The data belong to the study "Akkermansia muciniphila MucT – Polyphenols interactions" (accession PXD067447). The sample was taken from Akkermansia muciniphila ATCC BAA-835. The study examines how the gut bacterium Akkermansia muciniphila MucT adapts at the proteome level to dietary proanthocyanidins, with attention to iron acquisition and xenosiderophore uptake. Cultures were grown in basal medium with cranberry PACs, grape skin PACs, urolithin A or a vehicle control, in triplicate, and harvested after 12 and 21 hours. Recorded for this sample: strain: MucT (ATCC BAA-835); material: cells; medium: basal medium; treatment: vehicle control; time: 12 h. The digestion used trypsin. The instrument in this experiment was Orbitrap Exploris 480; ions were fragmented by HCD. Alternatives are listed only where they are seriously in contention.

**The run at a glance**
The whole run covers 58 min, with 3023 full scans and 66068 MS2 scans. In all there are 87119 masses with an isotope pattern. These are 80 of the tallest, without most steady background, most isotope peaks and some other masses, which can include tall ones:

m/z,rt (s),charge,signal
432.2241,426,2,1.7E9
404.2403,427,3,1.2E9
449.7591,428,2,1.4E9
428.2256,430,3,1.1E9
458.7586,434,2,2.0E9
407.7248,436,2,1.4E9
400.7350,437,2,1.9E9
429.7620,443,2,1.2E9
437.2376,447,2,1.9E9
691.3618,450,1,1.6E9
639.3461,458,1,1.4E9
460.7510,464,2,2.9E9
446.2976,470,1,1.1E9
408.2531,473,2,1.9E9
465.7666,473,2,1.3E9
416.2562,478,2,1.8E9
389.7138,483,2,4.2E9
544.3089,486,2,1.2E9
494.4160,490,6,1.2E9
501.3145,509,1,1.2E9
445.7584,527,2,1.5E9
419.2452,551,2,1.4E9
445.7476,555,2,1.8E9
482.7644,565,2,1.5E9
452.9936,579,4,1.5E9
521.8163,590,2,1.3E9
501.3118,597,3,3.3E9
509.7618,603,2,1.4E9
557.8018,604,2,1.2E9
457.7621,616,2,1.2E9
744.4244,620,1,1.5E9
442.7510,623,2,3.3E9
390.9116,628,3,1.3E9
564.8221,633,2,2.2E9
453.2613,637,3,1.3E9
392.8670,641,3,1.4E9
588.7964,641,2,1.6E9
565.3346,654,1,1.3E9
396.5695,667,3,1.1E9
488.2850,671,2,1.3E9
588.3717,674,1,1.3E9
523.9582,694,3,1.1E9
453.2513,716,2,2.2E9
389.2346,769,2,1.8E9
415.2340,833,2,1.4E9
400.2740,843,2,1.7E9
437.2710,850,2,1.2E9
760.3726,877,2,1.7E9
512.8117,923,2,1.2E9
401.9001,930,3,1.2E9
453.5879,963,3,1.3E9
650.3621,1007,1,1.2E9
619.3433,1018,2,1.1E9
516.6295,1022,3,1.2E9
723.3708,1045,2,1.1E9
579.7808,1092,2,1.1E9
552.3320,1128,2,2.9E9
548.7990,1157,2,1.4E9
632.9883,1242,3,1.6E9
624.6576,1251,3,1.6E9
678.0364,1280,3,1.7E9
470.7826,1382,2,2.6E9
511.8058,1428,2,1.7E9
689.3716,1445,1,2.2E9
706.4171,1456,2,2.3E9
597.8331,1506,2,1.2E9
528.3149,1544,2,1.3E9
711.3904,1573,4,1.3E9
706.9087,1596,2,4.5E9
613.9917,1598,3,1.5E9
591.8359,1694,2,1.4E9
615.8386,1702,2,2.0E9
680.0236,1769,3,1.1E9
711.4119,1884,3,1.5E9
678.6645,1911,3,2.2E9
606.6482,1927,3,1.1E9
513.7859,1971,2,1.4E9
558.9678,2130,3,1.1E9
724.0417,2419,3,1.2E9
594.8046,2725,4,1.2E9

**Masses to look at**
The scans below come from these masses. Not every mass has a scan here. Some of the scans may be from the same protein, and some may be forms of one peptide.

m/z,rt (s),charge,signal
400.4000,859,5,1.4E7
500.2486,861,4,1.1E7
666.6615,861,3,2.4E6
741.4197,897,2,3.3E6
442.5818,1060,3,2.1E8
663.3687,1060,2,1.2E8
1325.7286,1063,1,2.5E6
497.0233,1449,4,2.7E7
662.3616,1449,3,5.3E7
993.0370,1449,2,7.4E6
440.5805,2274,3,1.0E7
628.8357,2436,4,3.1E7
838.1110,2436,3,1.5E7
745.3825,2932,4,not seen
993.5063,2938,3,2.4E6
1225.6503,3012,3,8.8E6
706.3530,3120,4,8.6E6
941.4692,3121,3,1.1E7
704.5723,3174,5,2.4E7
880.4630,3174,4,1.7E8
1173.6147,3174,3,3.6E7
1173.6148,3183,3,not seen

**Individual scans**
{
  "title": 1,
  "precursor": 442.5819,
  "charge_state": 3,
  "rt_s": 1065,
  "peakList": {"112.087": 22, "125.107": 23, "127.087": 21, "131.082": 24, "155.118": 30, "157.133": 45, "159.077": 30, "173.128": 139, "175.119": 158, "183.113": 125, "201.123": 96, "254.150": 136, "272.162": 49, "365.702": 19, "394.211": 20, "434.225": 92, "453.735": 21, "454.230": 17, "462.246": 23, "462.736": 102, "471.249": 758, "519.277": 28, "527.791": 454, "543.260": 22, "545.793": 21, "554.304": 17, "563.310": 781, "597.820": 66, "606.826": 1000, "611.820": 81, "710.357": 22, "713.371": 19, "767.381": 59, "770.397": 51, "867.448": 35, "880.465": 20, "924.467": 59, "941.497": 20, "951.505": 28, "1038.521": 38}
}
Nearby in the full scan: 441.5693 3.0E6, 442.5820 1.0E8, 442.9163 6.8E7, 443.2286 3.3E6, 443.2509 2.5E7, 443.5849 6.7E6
Fragment ions:
  175.12 y1 +R
  365.70 y6(2+)
  394.21 y7(2+) +G
  941.50 y9 +GP
  471.25 y9(2+)
  527.79 y10(2+) +L
  563.31 y11(2+) +A
  606.83 y12(2+) +S
  201.12 b2 +LS
  272.16 b3 +A
  543.26 y4-NH3
  713.37 y6-NH3
  770.40 y7-NH3
  867.45 y8-NH3
  434.23 y8-NH3(2+)
  924.47 y9-NH3
  462.25 y9-H2O(2+)
  462.74 y9-NH3(2+)
  519.28 y10-NH3(2+)
  554.30 y11-H2O(2+)
  597.82 y12-H2O(2+)
  183.11 b2-H2O
  254.15 b3-H2O
  173.13 a2
  131.08 internal-SA-CO
  159.08 internal-SA
  112.09 imm R-NH3
Ranked matches:
1) LSALGPGGLNRDR | 0.99

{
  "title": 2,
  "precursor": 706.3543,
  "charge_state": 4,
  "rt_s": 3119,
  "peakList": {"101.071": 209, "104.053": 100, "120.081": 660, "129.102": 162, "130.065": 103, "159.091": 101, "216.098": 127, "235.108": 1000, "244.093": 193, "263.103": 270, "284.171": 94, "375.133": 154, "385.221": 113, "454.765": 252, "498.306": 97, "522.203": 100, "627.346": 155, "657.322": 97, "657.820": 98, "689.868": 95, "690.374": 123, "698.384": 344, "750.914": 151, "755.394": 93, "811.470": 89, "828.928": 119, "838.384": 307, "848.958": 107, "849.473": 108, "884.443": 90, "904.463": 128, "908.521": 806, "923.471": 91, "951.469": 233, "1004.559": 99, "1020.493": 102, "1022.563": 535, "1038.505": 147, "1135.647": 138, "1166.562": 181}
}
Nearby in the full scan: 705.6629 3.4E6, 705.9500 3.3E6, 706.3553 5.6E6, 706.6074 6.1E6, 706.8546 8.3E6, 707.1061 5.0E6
Fragment ions:
  284.17 y2 +HK
  385.22 y3 +T
  498.31 y4 +L
  627.35 y5 +E
  698.38 y6 +A
  811.47 y7 +L
  908.52 y8 +P
  454.77 y8(2+)
  1022.56 y9 +N
  1135.65 y10 +I
  689.87 y12(2+) +DQ
  755.39 y13(2+) +M
  828.93 y14(2+) +F
  263.10 b2 +DF
  838.38 b7
  951.47 b8 +L
  1038.51 b9 +S
  1166.56 b10 +Q
  657.32 b11(2+) +F
  129.10 y1-H2O
  1004.56 y9-H2O
  884.44 y15-NH3(2+)
  1020.49 b9-H2O
  235.11 a2
  923.47 a8
  216.10 internal-SQ
  244.09 internal-DQ
  375.13 internal-MDQ
  522.20 internal-QFMD
  101.07 imm Q
  104.05 imm M
  120.08 imm F
  657.82 b11(2+) isotope
  690.37 y12(2+) isotope
Ranked matches:
1) DFFGRSQLSQFMDQINPLAELTHK | 0.99

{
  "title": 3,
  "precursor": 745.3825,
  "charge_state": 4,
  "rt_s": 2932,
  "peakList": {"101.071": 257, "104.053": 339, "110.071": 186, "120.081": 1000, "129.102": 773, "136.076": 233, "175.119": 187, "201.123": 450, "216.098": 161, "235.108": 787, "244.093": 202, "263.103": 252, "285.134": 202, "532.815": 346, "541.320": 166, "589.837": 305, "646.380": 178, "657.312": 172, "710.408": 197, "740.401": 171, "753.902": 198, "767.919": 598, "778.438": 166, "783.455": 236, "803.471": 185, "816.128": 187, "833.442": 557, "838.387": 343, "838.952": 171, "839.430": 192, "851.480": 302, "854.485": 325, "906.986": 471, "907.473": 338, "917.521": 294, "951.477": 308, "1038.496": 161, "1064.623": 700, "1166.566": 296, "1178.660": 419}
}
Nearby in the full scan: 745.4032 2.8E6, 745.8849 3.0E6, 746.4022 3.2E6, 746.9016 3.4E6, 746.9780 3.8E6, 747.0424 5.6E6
Relative to scan 2, the neutral mass is about 156.11 Da heavier. Recurring here: that scan's b2, b7, b8, b9, b10 and b11(2+). Moved by the same mass, divided by the ion's charge: that scan's y5 to 783.46 (y6 here), y6 to 854.49 (y7 here), y8 to 1064.62 (y9 here), y8(2+) to 532.82 (y9(2+) here), y9 to 1178.66 (y10 here).
Fragment ions:
  175.12 y1 +R
  541.32 y4 +THK
  783.46 y6 +EL
  854.49 y7 +A
  1064.62 y9 +PL
  532.82 y9(2+)
  1178.66 y10 +N
  589.84 y10(2+)
  646.38 y11(2+) +I
  710.41 y12(2+) +Q
  767.92 y13(2+) +D
  833.44 y14(2+) +M
  906.99 y15(2+) +F
  263.10 b2 +DF
  838.39 b7
  951.48 b8 +L
  1038.50 b9 +S
  1166.57 b10 +Q
  657.31 b11(2+) +F
  235.11 a2
  201.12 internal-LS
  216.10 internal-SQ
  244.09 internal-DQ
  101.07 imm Q
  104.05 imm M
  110.07 imm H
  120.08 imm F
Ranked matches:
1) DFFGRSQLSQFMDQINPLAELTHKR | 0.99

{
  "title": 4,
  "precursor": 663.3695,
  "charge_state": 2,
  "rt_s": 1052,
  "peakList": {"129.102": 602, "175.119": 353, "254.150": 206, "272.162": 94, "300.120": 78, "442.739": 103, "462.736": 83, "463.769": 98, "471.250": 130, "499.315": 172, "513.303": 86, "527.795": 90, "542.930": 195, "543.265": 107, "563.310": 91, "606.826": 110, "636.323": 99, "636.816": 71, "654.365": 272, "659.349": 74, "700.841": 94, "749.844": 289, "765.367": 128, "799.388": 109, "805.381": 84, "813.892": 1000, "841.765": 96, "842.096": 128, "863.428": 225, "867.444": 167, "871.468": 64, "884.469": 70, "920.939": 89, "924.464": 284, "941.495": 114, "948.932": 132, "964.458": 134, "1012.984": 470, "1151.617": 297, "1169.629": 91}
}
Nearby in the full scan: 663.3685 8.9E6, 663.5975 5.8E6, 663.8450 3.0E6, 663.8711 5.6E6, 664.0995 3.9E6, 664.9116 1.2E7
Same neutral mass as scan 1, at another charge and at about the same time. Shared peaks include that scan's b3, y1, y9, y9(2+), y10(2+), y11(2+) and y12(2+).
Fragment ions:
  175.12 y1 +R
  884.47 y8
  442.74 y8(2+)
  941.50 y9 +G
  471.25 y9(2+)
  527.80 y10(2+) +L
  563.31 y11(2+) +A
  606.83 y12(2+) +S
  272.16 b3 +LSA
  1151.62 b12
  543.27 y4-NH3
  867.44 y8-NH3
  924.46 y9-NH3
  462.74 y9-NH3(2+)
  254.15 b3-H2O
  654.37 prec-H2O(2+)
Ranked matches:
1) LSALGPGGLNRDR | 0.99

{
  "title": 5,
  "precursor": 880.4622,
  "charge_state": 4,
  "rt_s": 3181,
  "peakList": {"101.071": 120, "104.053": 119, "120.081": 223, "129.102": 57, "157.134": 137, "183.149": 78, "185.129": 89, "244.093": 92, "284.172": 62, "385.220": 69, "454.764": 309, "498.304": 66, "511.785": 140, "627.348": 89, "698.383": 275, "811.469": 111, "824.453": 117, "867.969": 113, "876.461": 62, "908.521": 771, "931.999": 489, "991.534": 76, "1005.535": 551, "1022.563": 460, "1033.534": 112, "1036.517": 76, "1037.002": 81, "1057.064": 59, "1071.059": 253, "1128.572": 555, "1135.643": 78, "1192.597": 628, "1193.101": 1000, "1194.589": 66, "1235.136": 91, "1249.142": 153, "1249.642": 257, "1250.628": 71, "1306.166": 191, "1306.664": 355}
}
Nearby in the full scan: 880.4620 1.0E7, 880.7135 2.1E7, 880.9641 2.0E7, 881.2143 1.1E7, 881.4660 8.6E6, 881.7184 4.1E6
Compared with scan 2, the neutral mass is about 696.43 Da heavier. Recurring here: that scan's y4, y5, y6, y7, y8, y8(2+), y9 and y10. Shifted by that mass, divided by the ion's charge: scan 2's b11(2+) to 1005.54 (b18(2+) here).
Fragment ions:
  284.17 y2 +HK
  385.22 y3 +T
  498.30 y4 +L
  627.35 y5 +E
  698.38 y6 +A
  811.47 y7 +L
  908.52 y8 +P
  454.76 y8(2+)
  1022.56 y9 +N
  511.79 y9(2+)
  1135.64 y10 +I
  185.13 b2 +AL
  824.45 b15(2+)
  867.97 b16(2+) +S
  932.00 b17(2+) +Q
  1005.54 b18(2+) +F
  1071.06 b19(2+) +M
  1128.57 b20(2+) +D
  1192.60 b21(2+) +Q
  1249.14 b22(2+) +I
  1306.17 b23(2+) +N
  129.10 y1-H2O
  157.13 a2
  244.09 internal-DQ
  101.07 imm Q
  104.05 imm M
  120.08 imm F
  1193.10 b21(2+) isotope
  1249.64 b22(2+) isotope
  1306.66 b23(2+) isotope
Ranked matches:
1) ALSAVVRDFFGRSQLSQFMDQINPLAELTHK | 0.99

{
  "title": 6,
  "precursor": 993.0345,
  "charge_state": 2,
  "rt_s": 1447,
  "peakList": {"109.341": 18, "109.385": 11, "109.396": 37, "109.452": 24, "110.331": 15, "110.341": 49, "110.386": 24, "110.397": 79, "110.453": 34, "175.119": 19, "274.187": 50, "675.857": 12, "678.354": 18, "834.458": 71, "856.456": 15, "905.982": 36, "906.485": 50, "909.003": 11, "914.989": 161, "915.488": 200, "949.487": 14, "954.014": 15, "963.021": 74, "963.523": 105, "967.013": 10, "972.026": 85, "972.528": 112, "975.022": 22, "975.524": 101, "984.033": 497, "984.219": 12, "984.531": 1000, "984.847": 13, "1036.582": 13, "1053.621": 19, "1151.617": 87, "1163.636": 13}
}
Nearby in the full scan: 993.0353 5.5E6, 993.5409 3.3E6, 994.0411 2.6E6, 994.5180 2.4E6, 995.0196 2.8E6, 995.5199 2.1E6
Fragment ions:
  175.12 y1 +R
  274.19 y2 +V
  678.35 y6
  834.46 y7 +R
  949.49 y8 +D
  1036.58 b11
  1151.62 b12 +D
  905.98 b18(2+)
  984.03 prec-H2O(2+)
  984.53 prec-NH3(2+)
  906.49 b18(2+) isotope
Ranked matches:
1) LSALGPGGLNRDRAGFEVR | 0.90

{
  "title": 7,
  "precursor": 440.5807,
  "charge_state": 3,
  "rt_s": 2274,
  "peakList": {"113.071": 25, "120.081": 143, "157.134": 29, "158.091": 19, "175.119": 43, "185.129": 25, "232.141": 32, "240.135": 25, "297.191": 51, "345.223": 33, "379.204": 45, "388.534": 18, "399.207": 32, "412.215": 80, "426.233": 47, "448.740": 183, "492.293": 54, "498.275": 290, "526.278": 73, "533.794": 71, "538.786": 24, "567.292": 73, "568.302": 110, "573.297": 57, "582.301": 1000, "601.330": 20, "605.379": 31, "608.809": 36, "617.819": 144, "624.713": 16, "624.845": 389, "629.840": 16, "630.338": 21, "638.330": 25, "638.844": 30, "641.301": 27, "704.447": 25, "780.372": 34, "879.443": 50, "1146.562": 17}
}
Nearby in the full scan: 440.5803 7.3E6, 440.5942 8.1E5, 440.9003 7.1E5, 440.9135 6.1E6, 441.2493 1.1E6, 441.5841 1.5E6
Fragment ions:
  175.12 y1 +R
  232.14 y2 +G
  379.20 y3 +F
  526.28 y4 +F
  641.30 y5 +D
  399.21 y6(2+) +R
  448.74 y7(2+) +V
  498.28 y8(2+) +V
  533.79 y9(2+) +A
  568.30 y10(2+) +S[Dehydrated]
  624.85 y11(2+) +L
  185.13 b2 +AL
  158.09 y1-NH3
  780.37 y6-NH3
  879.44 y7-NH3
  157.13 a2
  240.14 internal-S[Dehydrated]AV
  120.08 imm F
Ranked matches:
1) ALS[Dehydrated]AVVRDFFGR | 0.90

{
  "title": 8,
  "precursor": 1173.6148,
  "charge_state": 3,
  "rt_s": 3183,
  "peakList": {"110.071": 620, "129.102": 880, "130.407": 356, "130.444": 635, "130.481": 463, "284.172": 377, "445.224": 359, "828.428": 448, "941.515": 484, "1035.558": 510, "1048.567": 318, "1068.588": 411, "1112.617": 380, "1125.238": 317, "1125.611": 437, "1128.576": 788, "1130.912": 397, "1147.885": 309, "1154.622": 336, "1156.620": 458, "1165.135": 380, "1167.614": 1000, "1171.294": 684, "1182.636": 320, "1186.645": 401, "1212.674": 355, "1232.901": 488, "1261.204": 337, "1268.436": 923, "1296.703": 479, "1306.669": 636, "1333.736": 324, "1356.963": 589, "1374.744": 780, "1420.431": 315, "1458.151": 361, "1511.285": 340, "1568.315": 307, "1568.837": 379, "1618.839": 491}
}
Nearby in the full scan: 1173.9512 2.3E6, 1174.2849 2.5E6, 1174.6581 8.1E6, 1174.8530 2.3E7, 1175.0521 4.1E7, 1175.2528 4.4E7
Fragment ions:
  284.17 y2 +HK
  1128.58 b20(2+)
  1511.29 b27(2+)
  129.10 y1-H2O
  941.52 b9-H2O
  1167.61 prec-H2O(3+)
  110.07 imm H
Ranked matches:
1) ALSAVVRDFFGRSQLSQFMDQINPLAELTHK | 0.60

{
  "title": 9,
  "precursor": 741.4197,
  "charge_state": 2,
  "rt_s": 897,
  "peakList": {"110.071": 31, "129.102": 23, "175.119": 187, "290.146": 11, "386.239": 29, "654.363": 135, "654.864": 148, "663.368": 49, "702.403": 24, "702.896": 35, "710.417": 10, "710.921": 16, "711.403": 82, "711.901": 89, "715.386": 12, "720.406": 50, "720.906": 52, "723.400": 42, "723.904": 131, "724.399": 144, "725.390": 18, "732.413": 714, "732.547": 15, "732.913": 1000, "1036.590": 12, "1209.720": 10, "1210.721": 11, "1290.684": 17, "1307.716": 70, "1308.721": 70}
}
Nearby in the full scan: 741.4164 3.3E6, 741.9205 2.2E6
Fragment ions:
  175.12 y1 +R
  290.15 y2 +D
  663.37 y13(2+)
  1036.59 b11
  1307.72 b13 +RD
  654.36 b13(2+)
  1290.68 b13-NH3
  732.41 prec-H2O(2+)
  654.86 b13(2+) isotope
  732.91 prec-H2O(2+) isotope
  1308.72 b13 isotope
Ranked matches:
1) RLSALGPGGLNRDR | 0.90

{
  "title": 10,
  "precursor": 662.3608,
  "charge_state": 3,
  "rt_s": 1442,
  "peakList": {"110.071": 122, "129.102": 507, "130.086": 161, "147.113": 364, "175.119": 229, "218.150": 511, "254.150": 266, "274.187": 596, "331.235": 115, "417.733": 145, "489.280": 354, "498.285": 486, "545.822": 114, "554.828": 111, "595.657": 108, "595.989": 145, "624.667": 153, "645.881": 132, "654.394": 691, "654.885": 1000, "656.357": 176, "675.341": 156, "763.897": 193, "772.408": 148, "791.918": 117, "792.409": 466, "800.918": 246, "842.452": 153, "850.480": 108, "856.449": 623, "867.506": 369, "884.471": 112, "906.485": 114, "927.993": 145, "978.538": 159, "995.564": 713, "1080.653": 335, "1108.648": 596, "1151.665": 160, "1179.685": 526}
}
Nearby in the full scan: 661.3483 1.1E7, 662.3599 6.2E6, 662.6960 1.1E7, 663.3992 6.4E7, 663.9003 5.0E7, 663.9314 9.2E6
Compared with scan 4, the neutral mass is about 659.34 Da heavier. Shared peaks include scan 4's y1. Moved by the same mass, divided by the ion's charge: scan 4's y8(2+) to 772.41 (y14(2+) here), y9(2+) to 800.92 (y15(2+) here).
Fragment ions:
  175.12 y1 +R
  274.19 y2 +V
  417.73 y7(2+)
  772.41 y14(2+)
  800.92 y15(2+) +G
  595.66 y17(3+) +AL
  624.67 y18(3+) +S
  856.45 b17(2+)
  763.90 y14-NH3(2+)
  792.41 y15-NH3(2+)
  884.47 y17-NH3(2+)
  254.15 b3-H2O
  656.36 prec-H2O(3+)
  595.99 y17(3+) isotope
Ranked matches:
1) LSALGPGGLNRDRAGFEVR | 0.90

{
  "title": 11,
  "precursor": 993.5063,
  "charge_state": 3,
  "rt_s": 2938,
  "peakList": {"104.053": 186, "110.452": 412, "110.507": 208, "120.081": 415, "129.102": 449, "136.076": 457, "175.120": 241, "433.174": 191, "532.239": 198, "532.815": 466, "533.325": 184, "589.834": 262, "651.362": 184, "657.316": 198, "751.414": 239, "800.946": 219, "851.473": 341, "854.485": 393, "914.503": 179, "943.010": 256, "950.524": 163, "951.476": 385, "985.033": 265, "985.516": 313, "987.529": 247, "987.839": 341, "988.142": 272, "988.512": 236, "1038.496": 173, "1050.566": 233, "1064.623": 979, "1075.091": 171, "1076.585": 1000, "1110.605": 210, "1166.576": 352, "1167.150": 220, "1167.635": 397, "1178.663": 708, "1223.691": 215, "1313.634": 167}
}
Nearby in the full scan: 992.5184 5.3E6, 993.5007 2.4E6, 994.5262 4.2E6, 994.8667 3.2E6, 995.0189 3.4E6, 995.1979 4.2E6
Same neutral mass as scan 3, at another charge and at about the same time. The peaks in common include scan 3's b10, b11(2+), y1, y7, y9, y9(2+), y10 and y10(2+).
Fragment ions:
  175.12 y1 +R
  854.49 y7
  1064.62 y9 +PL
  532.82 y9(2+)
  1178.66 y10 +N
  589.83 y10(2+)
  951.48 b8
  1038.50 b9 +S
  1166.58 b10 +Q
  1313.63 b11 +F
  657.32 b11(2+)
  987.84 prec-NH3(3+)
  104.05 imm M
  120.08 imm F
Ranked matches:
1) DFFGRSQLSQFMDQINPLAELTHKR | 0.90

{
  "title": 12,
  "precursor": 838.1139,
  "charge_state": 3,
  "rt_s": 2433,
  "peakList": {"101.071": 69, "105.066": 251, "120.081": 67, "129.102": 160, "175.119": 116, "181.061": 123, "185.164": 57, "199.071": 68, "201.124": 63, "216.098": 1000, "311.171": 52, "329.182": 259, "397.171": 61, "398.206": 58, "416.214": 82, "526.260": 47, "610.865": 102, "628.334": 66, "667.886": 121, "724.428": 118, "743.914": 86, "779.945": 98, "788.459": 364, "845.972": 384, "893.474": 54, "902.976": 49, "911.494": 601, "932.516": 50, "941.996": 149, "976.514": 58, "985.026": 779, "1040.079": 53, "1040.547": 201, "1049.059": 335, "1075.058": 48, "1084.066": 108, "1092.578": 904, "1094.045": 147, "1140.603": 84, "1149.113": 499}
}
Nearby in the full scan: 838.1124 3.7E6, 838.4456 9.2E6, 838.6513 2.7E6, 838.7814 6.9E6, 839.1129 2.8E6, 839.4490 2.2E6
Fragment ions:
  175.12 y1 +R
  610.87 y10(2+)
  667.89 y11(2+) +N
  724.43 y12(2+) +I
  788.46 y13(2+) +Q
  845.97 y14(2+) +D
  911.49 y15(2+) +M
  985.03 y16(2+) +F
  1049.06 y17(2+) +Q
  1092.58 y18(2+) +S
  1149.11 y19(2+) +L
  216.10 b2 +SQ
  329.18 b3 +L
  416.21 b4 +S
  779.95 y13-NH3(2+)
  902.98 y15-NH3(2+)
  976.51 y16-NH3(2+)
  1040.55 y17-NH3(2+)
  1084.07 y18-NH3(2+)
  1140.60 y19-NH3(2+)
  199.07 b2-NH3
  311.17 b3-H2O
  398.21 b4-H2O
  526.26 b5-H2O
  201.12 internal-LS
  101.07 imm Q
  120.08 imm F
Ranked matches:
1) SQLSQFMDQINPLAELTHKRR | 0.99

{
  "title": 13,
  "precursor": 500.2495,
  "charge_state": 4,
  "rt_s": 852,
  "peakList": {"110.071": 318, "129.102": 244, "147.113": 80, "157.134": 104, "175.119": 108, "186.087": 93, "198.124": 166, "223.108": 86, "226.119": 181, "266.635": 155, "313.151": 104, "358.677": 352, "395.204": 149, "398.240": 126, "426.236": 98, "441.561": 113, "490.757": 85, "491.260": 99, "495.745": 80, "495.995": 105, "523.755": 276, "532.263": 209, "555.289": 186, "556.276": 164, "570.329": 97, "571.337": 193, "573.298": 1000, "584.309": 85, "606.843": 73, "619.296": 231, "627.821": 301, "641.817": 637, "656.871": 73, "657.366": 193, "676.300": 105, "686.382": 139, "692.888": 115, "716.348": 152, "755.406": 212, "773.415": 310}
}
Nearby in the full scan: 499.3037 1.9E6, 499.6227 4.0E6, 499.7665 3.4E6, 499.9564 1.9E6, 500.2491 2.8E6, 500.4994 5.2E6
Fragment ions:
  175.12 y1 +R
  395.20 y3 +YG
  532.26 y4 +H
  266.64 y4(2+)
  619.30 y5 +S
  716.35 y6 +P
  358.68 y6(2+)
  441.56 y11(3+)
  676.30 b6
  523.76 b9(2+) +VRD
  641.82 b11(2+) +VH
  495.75 prec-H2O(4+)
  496.00 prec-NH3(4+)
  110.07 imm H
Ranked matches:
1) DRAGFEVRDVHPSHYGR | 0.99

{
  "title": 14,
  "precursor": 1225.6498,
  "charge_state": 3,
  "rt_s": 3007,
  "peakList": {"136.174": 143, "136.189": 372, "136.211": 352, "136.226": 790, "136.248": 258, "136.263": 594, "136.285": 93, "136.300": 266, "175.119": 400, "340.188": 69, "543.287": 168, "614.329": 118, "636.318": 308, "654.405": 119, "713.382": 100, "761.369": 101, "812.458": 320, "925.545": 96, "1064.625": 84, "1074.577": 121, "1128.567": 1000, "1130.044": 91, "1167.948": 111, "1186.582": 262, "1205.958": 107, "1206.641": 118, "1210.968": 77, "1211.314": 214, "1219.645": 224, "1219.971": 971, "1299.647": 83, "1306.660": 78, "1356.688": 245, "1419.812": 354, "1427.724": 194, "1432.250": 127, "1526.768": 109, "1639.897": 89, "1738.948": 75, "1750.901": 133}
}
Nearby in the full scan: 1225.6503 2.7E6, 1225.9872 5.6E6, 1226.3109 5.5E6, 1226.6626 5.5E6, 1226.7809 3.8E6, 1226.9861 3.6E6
Against scan 5, the neutral mass is about 156.11 Da heavier. The peaks in common include that scan's b20(2+). Moved by the same mass: scan 5's y4 to 654.41 (y5 here), y8 to 1064.63 (y9 here).
Fragment ions:
  175.12 y1 +R
  654.41 y5
  1064.63 y9
  1419.81 y12 +QIN
  1432.25 y24(2+)
  812.46 b8
  1128.57 b20(2+)
  1750.90 b31(2+)
  1219.65 prec-H2O(3+)
  1219.97 prec-NH3(3+)
Ranked matches:
1) ALSAVVRDFFGRSQLSQFMDQINPLAELTHKR | 0.60

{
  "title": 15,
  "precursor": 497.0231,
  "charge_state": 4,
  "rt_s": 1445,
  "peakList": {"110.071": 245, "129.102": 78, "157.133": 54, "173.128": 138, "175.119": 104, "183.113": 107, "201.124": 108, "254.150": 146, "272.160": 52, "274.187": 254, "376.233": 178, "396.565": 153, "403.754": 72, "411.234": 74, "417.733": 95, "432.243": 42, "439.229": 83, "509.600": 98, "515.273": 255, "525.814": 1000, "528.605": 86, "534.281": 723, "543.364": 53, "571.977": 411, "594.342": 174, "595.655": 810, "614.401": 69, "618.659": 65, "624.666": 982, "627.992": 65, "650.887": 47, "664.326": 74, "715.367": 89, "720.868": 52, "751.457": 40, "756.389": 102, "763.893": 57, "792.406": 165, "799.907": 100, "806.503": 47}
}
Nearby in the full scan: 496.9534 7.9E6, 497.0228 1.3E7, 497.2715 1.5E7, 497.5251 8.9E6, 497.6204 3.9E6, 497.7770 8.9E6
Same neutral mass as scan 10, in a different charge state and at about the same time. The peaks in common include that scan's y1, y2, y7(2+), y17(3+) and y18(3+).
Fragment ions:
  175.12 y1 +R
  274.19 y2 +V
  417.73 y7(2+)
  515.27 y14(3+)
  534.28 y15(3+) +G
  571.98 y16(3+) +L
  595.66 y17(3+) +A
  624.67 y18(3+) +S
  201.12 b2 +LS
  272.16 b3 +A
  715.37 y13-NH3(2+)
  763.89 y14-NH3(2+)
  792.41 y15-NH3(2+)
  183.11 b2-H2O
  254.15 b3-H2O
  173.13 a2
  439.23 internal-PGGLN
Ranked matches:
1) LSALGPGGLNRDRAGFEVR | 0.90

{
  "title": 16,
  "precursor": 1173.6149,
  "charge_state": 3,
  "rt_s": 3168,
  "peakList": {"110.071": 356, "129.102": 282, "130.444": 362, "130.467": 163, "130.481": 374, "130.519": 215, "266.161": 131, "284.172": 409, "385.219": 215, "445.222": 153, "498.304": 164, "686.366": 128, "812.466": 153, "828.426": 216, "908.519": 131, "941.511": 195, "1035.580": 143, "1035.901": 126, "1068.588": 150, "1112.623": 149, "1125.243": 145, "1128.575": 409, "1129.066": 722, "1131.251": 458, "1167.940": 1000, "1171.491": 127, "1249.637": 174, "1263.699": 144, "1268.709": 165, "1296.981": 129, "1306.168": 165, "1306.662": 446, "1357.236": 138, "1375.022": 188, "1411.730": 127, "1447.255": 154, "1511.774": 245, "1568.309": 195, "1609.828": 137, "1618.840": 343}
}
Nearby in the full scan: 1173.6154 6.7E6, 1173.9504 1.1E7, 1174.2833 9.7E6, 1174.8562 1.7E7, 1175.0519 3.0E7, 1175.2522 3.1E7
Same neutral mass as scan 5, in a different charge state and at about the same time. Recurring here: scan 5's b20(2+), b23(2+), y2, y3, y4 and y8.
Fragment ions:
  284.17 y2 +HK
  385.22 y3 +T
  498.30 y4 +L
  908.52 y8
  1263.70 y11 +QIN
  812.47 b8
  1128.58 b20(2+)
  1306.17 b23(2+) +QIN
  129.10 y1-H2O
  266.16 y2-H2O
  941.51 b9-H2O
  1609.83 b29-NH3(2+)
  1167.94 prec-NH3(3+)
  110.07 imm H
  1306.66 b23(2+) isotope
Ranked matches:
1) ALSAVVRDFFGRSQLSQFMDQINPLAELTHK | 0.60

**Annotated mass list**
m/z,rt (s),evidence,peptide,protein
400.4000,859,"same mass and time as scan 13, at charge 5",DRAGFEVRDVHPSHYGR,rpoB
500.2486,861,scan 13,DRAGFEVRDVHPSHYGR,rpoB
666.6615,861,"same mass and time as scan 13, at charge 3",DRAGFEVRDVHPSHYGR,rpoB
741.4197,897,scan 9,RLSALGPGGLNRDR,rpoB
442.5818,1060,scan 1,LSALGPGGLNRDR,rpoB
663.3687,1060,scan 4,LSALGPGGLNRDR,rpoB
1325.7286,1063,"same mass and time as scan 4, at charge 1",LSALGPGGLNRDR,rpoB
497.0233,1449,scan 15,LSALGPGGLNRDRAGFEVR,rpoB
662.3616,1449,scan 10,LSALGPGGLNRDRAGFEVR,rpoB
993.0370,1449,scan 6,LSALGPGGLNRDRAGFEVR,rpoB
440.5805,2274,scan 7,ALS[Dehydrated]AVVRDFFGR,rpoB
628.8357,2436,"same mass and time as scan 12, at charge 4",SQLSQFMDQINPLAELTHKRR,rpoB
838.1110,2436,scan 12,SQLSQFMDQINPLAELTHKRR,rpoB
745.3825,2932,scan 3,DFFGRSQLSQFMDQINPLAELTHKR,rpoB
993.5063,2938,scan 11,DFFGRSQLSQFMDQINPLAELTHKR,rpoB
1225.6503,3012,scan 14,ALSAVVRDFFGRSQLSQFMDQINPLAELTHKR (uncertain),"rpoB, if the peptide is right"
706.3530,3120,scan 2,DFFGRSQLSQFMDQINPLAELTHK,rpoB
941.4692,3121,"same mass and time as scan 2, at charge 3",DFFGRSQLSQFMDQINPLAELTHK,rpoB
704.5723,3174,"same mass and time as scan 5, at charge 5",ALSAVVRDFFGRSQLSQFMDQINPLAELTHK,rpoB
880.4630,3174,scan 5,ALSAVVRDFFGRSQLSQFMDQINPLAELTHK,rpoB
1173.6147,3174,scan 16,ALSAVVRDFFGRSQLSQFMDQINPLAELTHK (uncertain),"rpoB, if the peptide is right"
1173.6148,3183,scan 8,ALSAVVRDFFGRSQLSQFMDQINPLAELTHK (uncertain),"rpoB, if the peptide is right"

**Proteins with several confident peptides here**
- Scans 1, 2, 3, 4, 5, 6, 7, 9, 10, 11, 12, 13 and 15: 9 peptides of DNA-directed RNA polymerase subunit beta (rpoB, B2UQY2). These scans cover residues 431-491 of its 1312 residues. Scans 8, 14 and 16 may belong here too.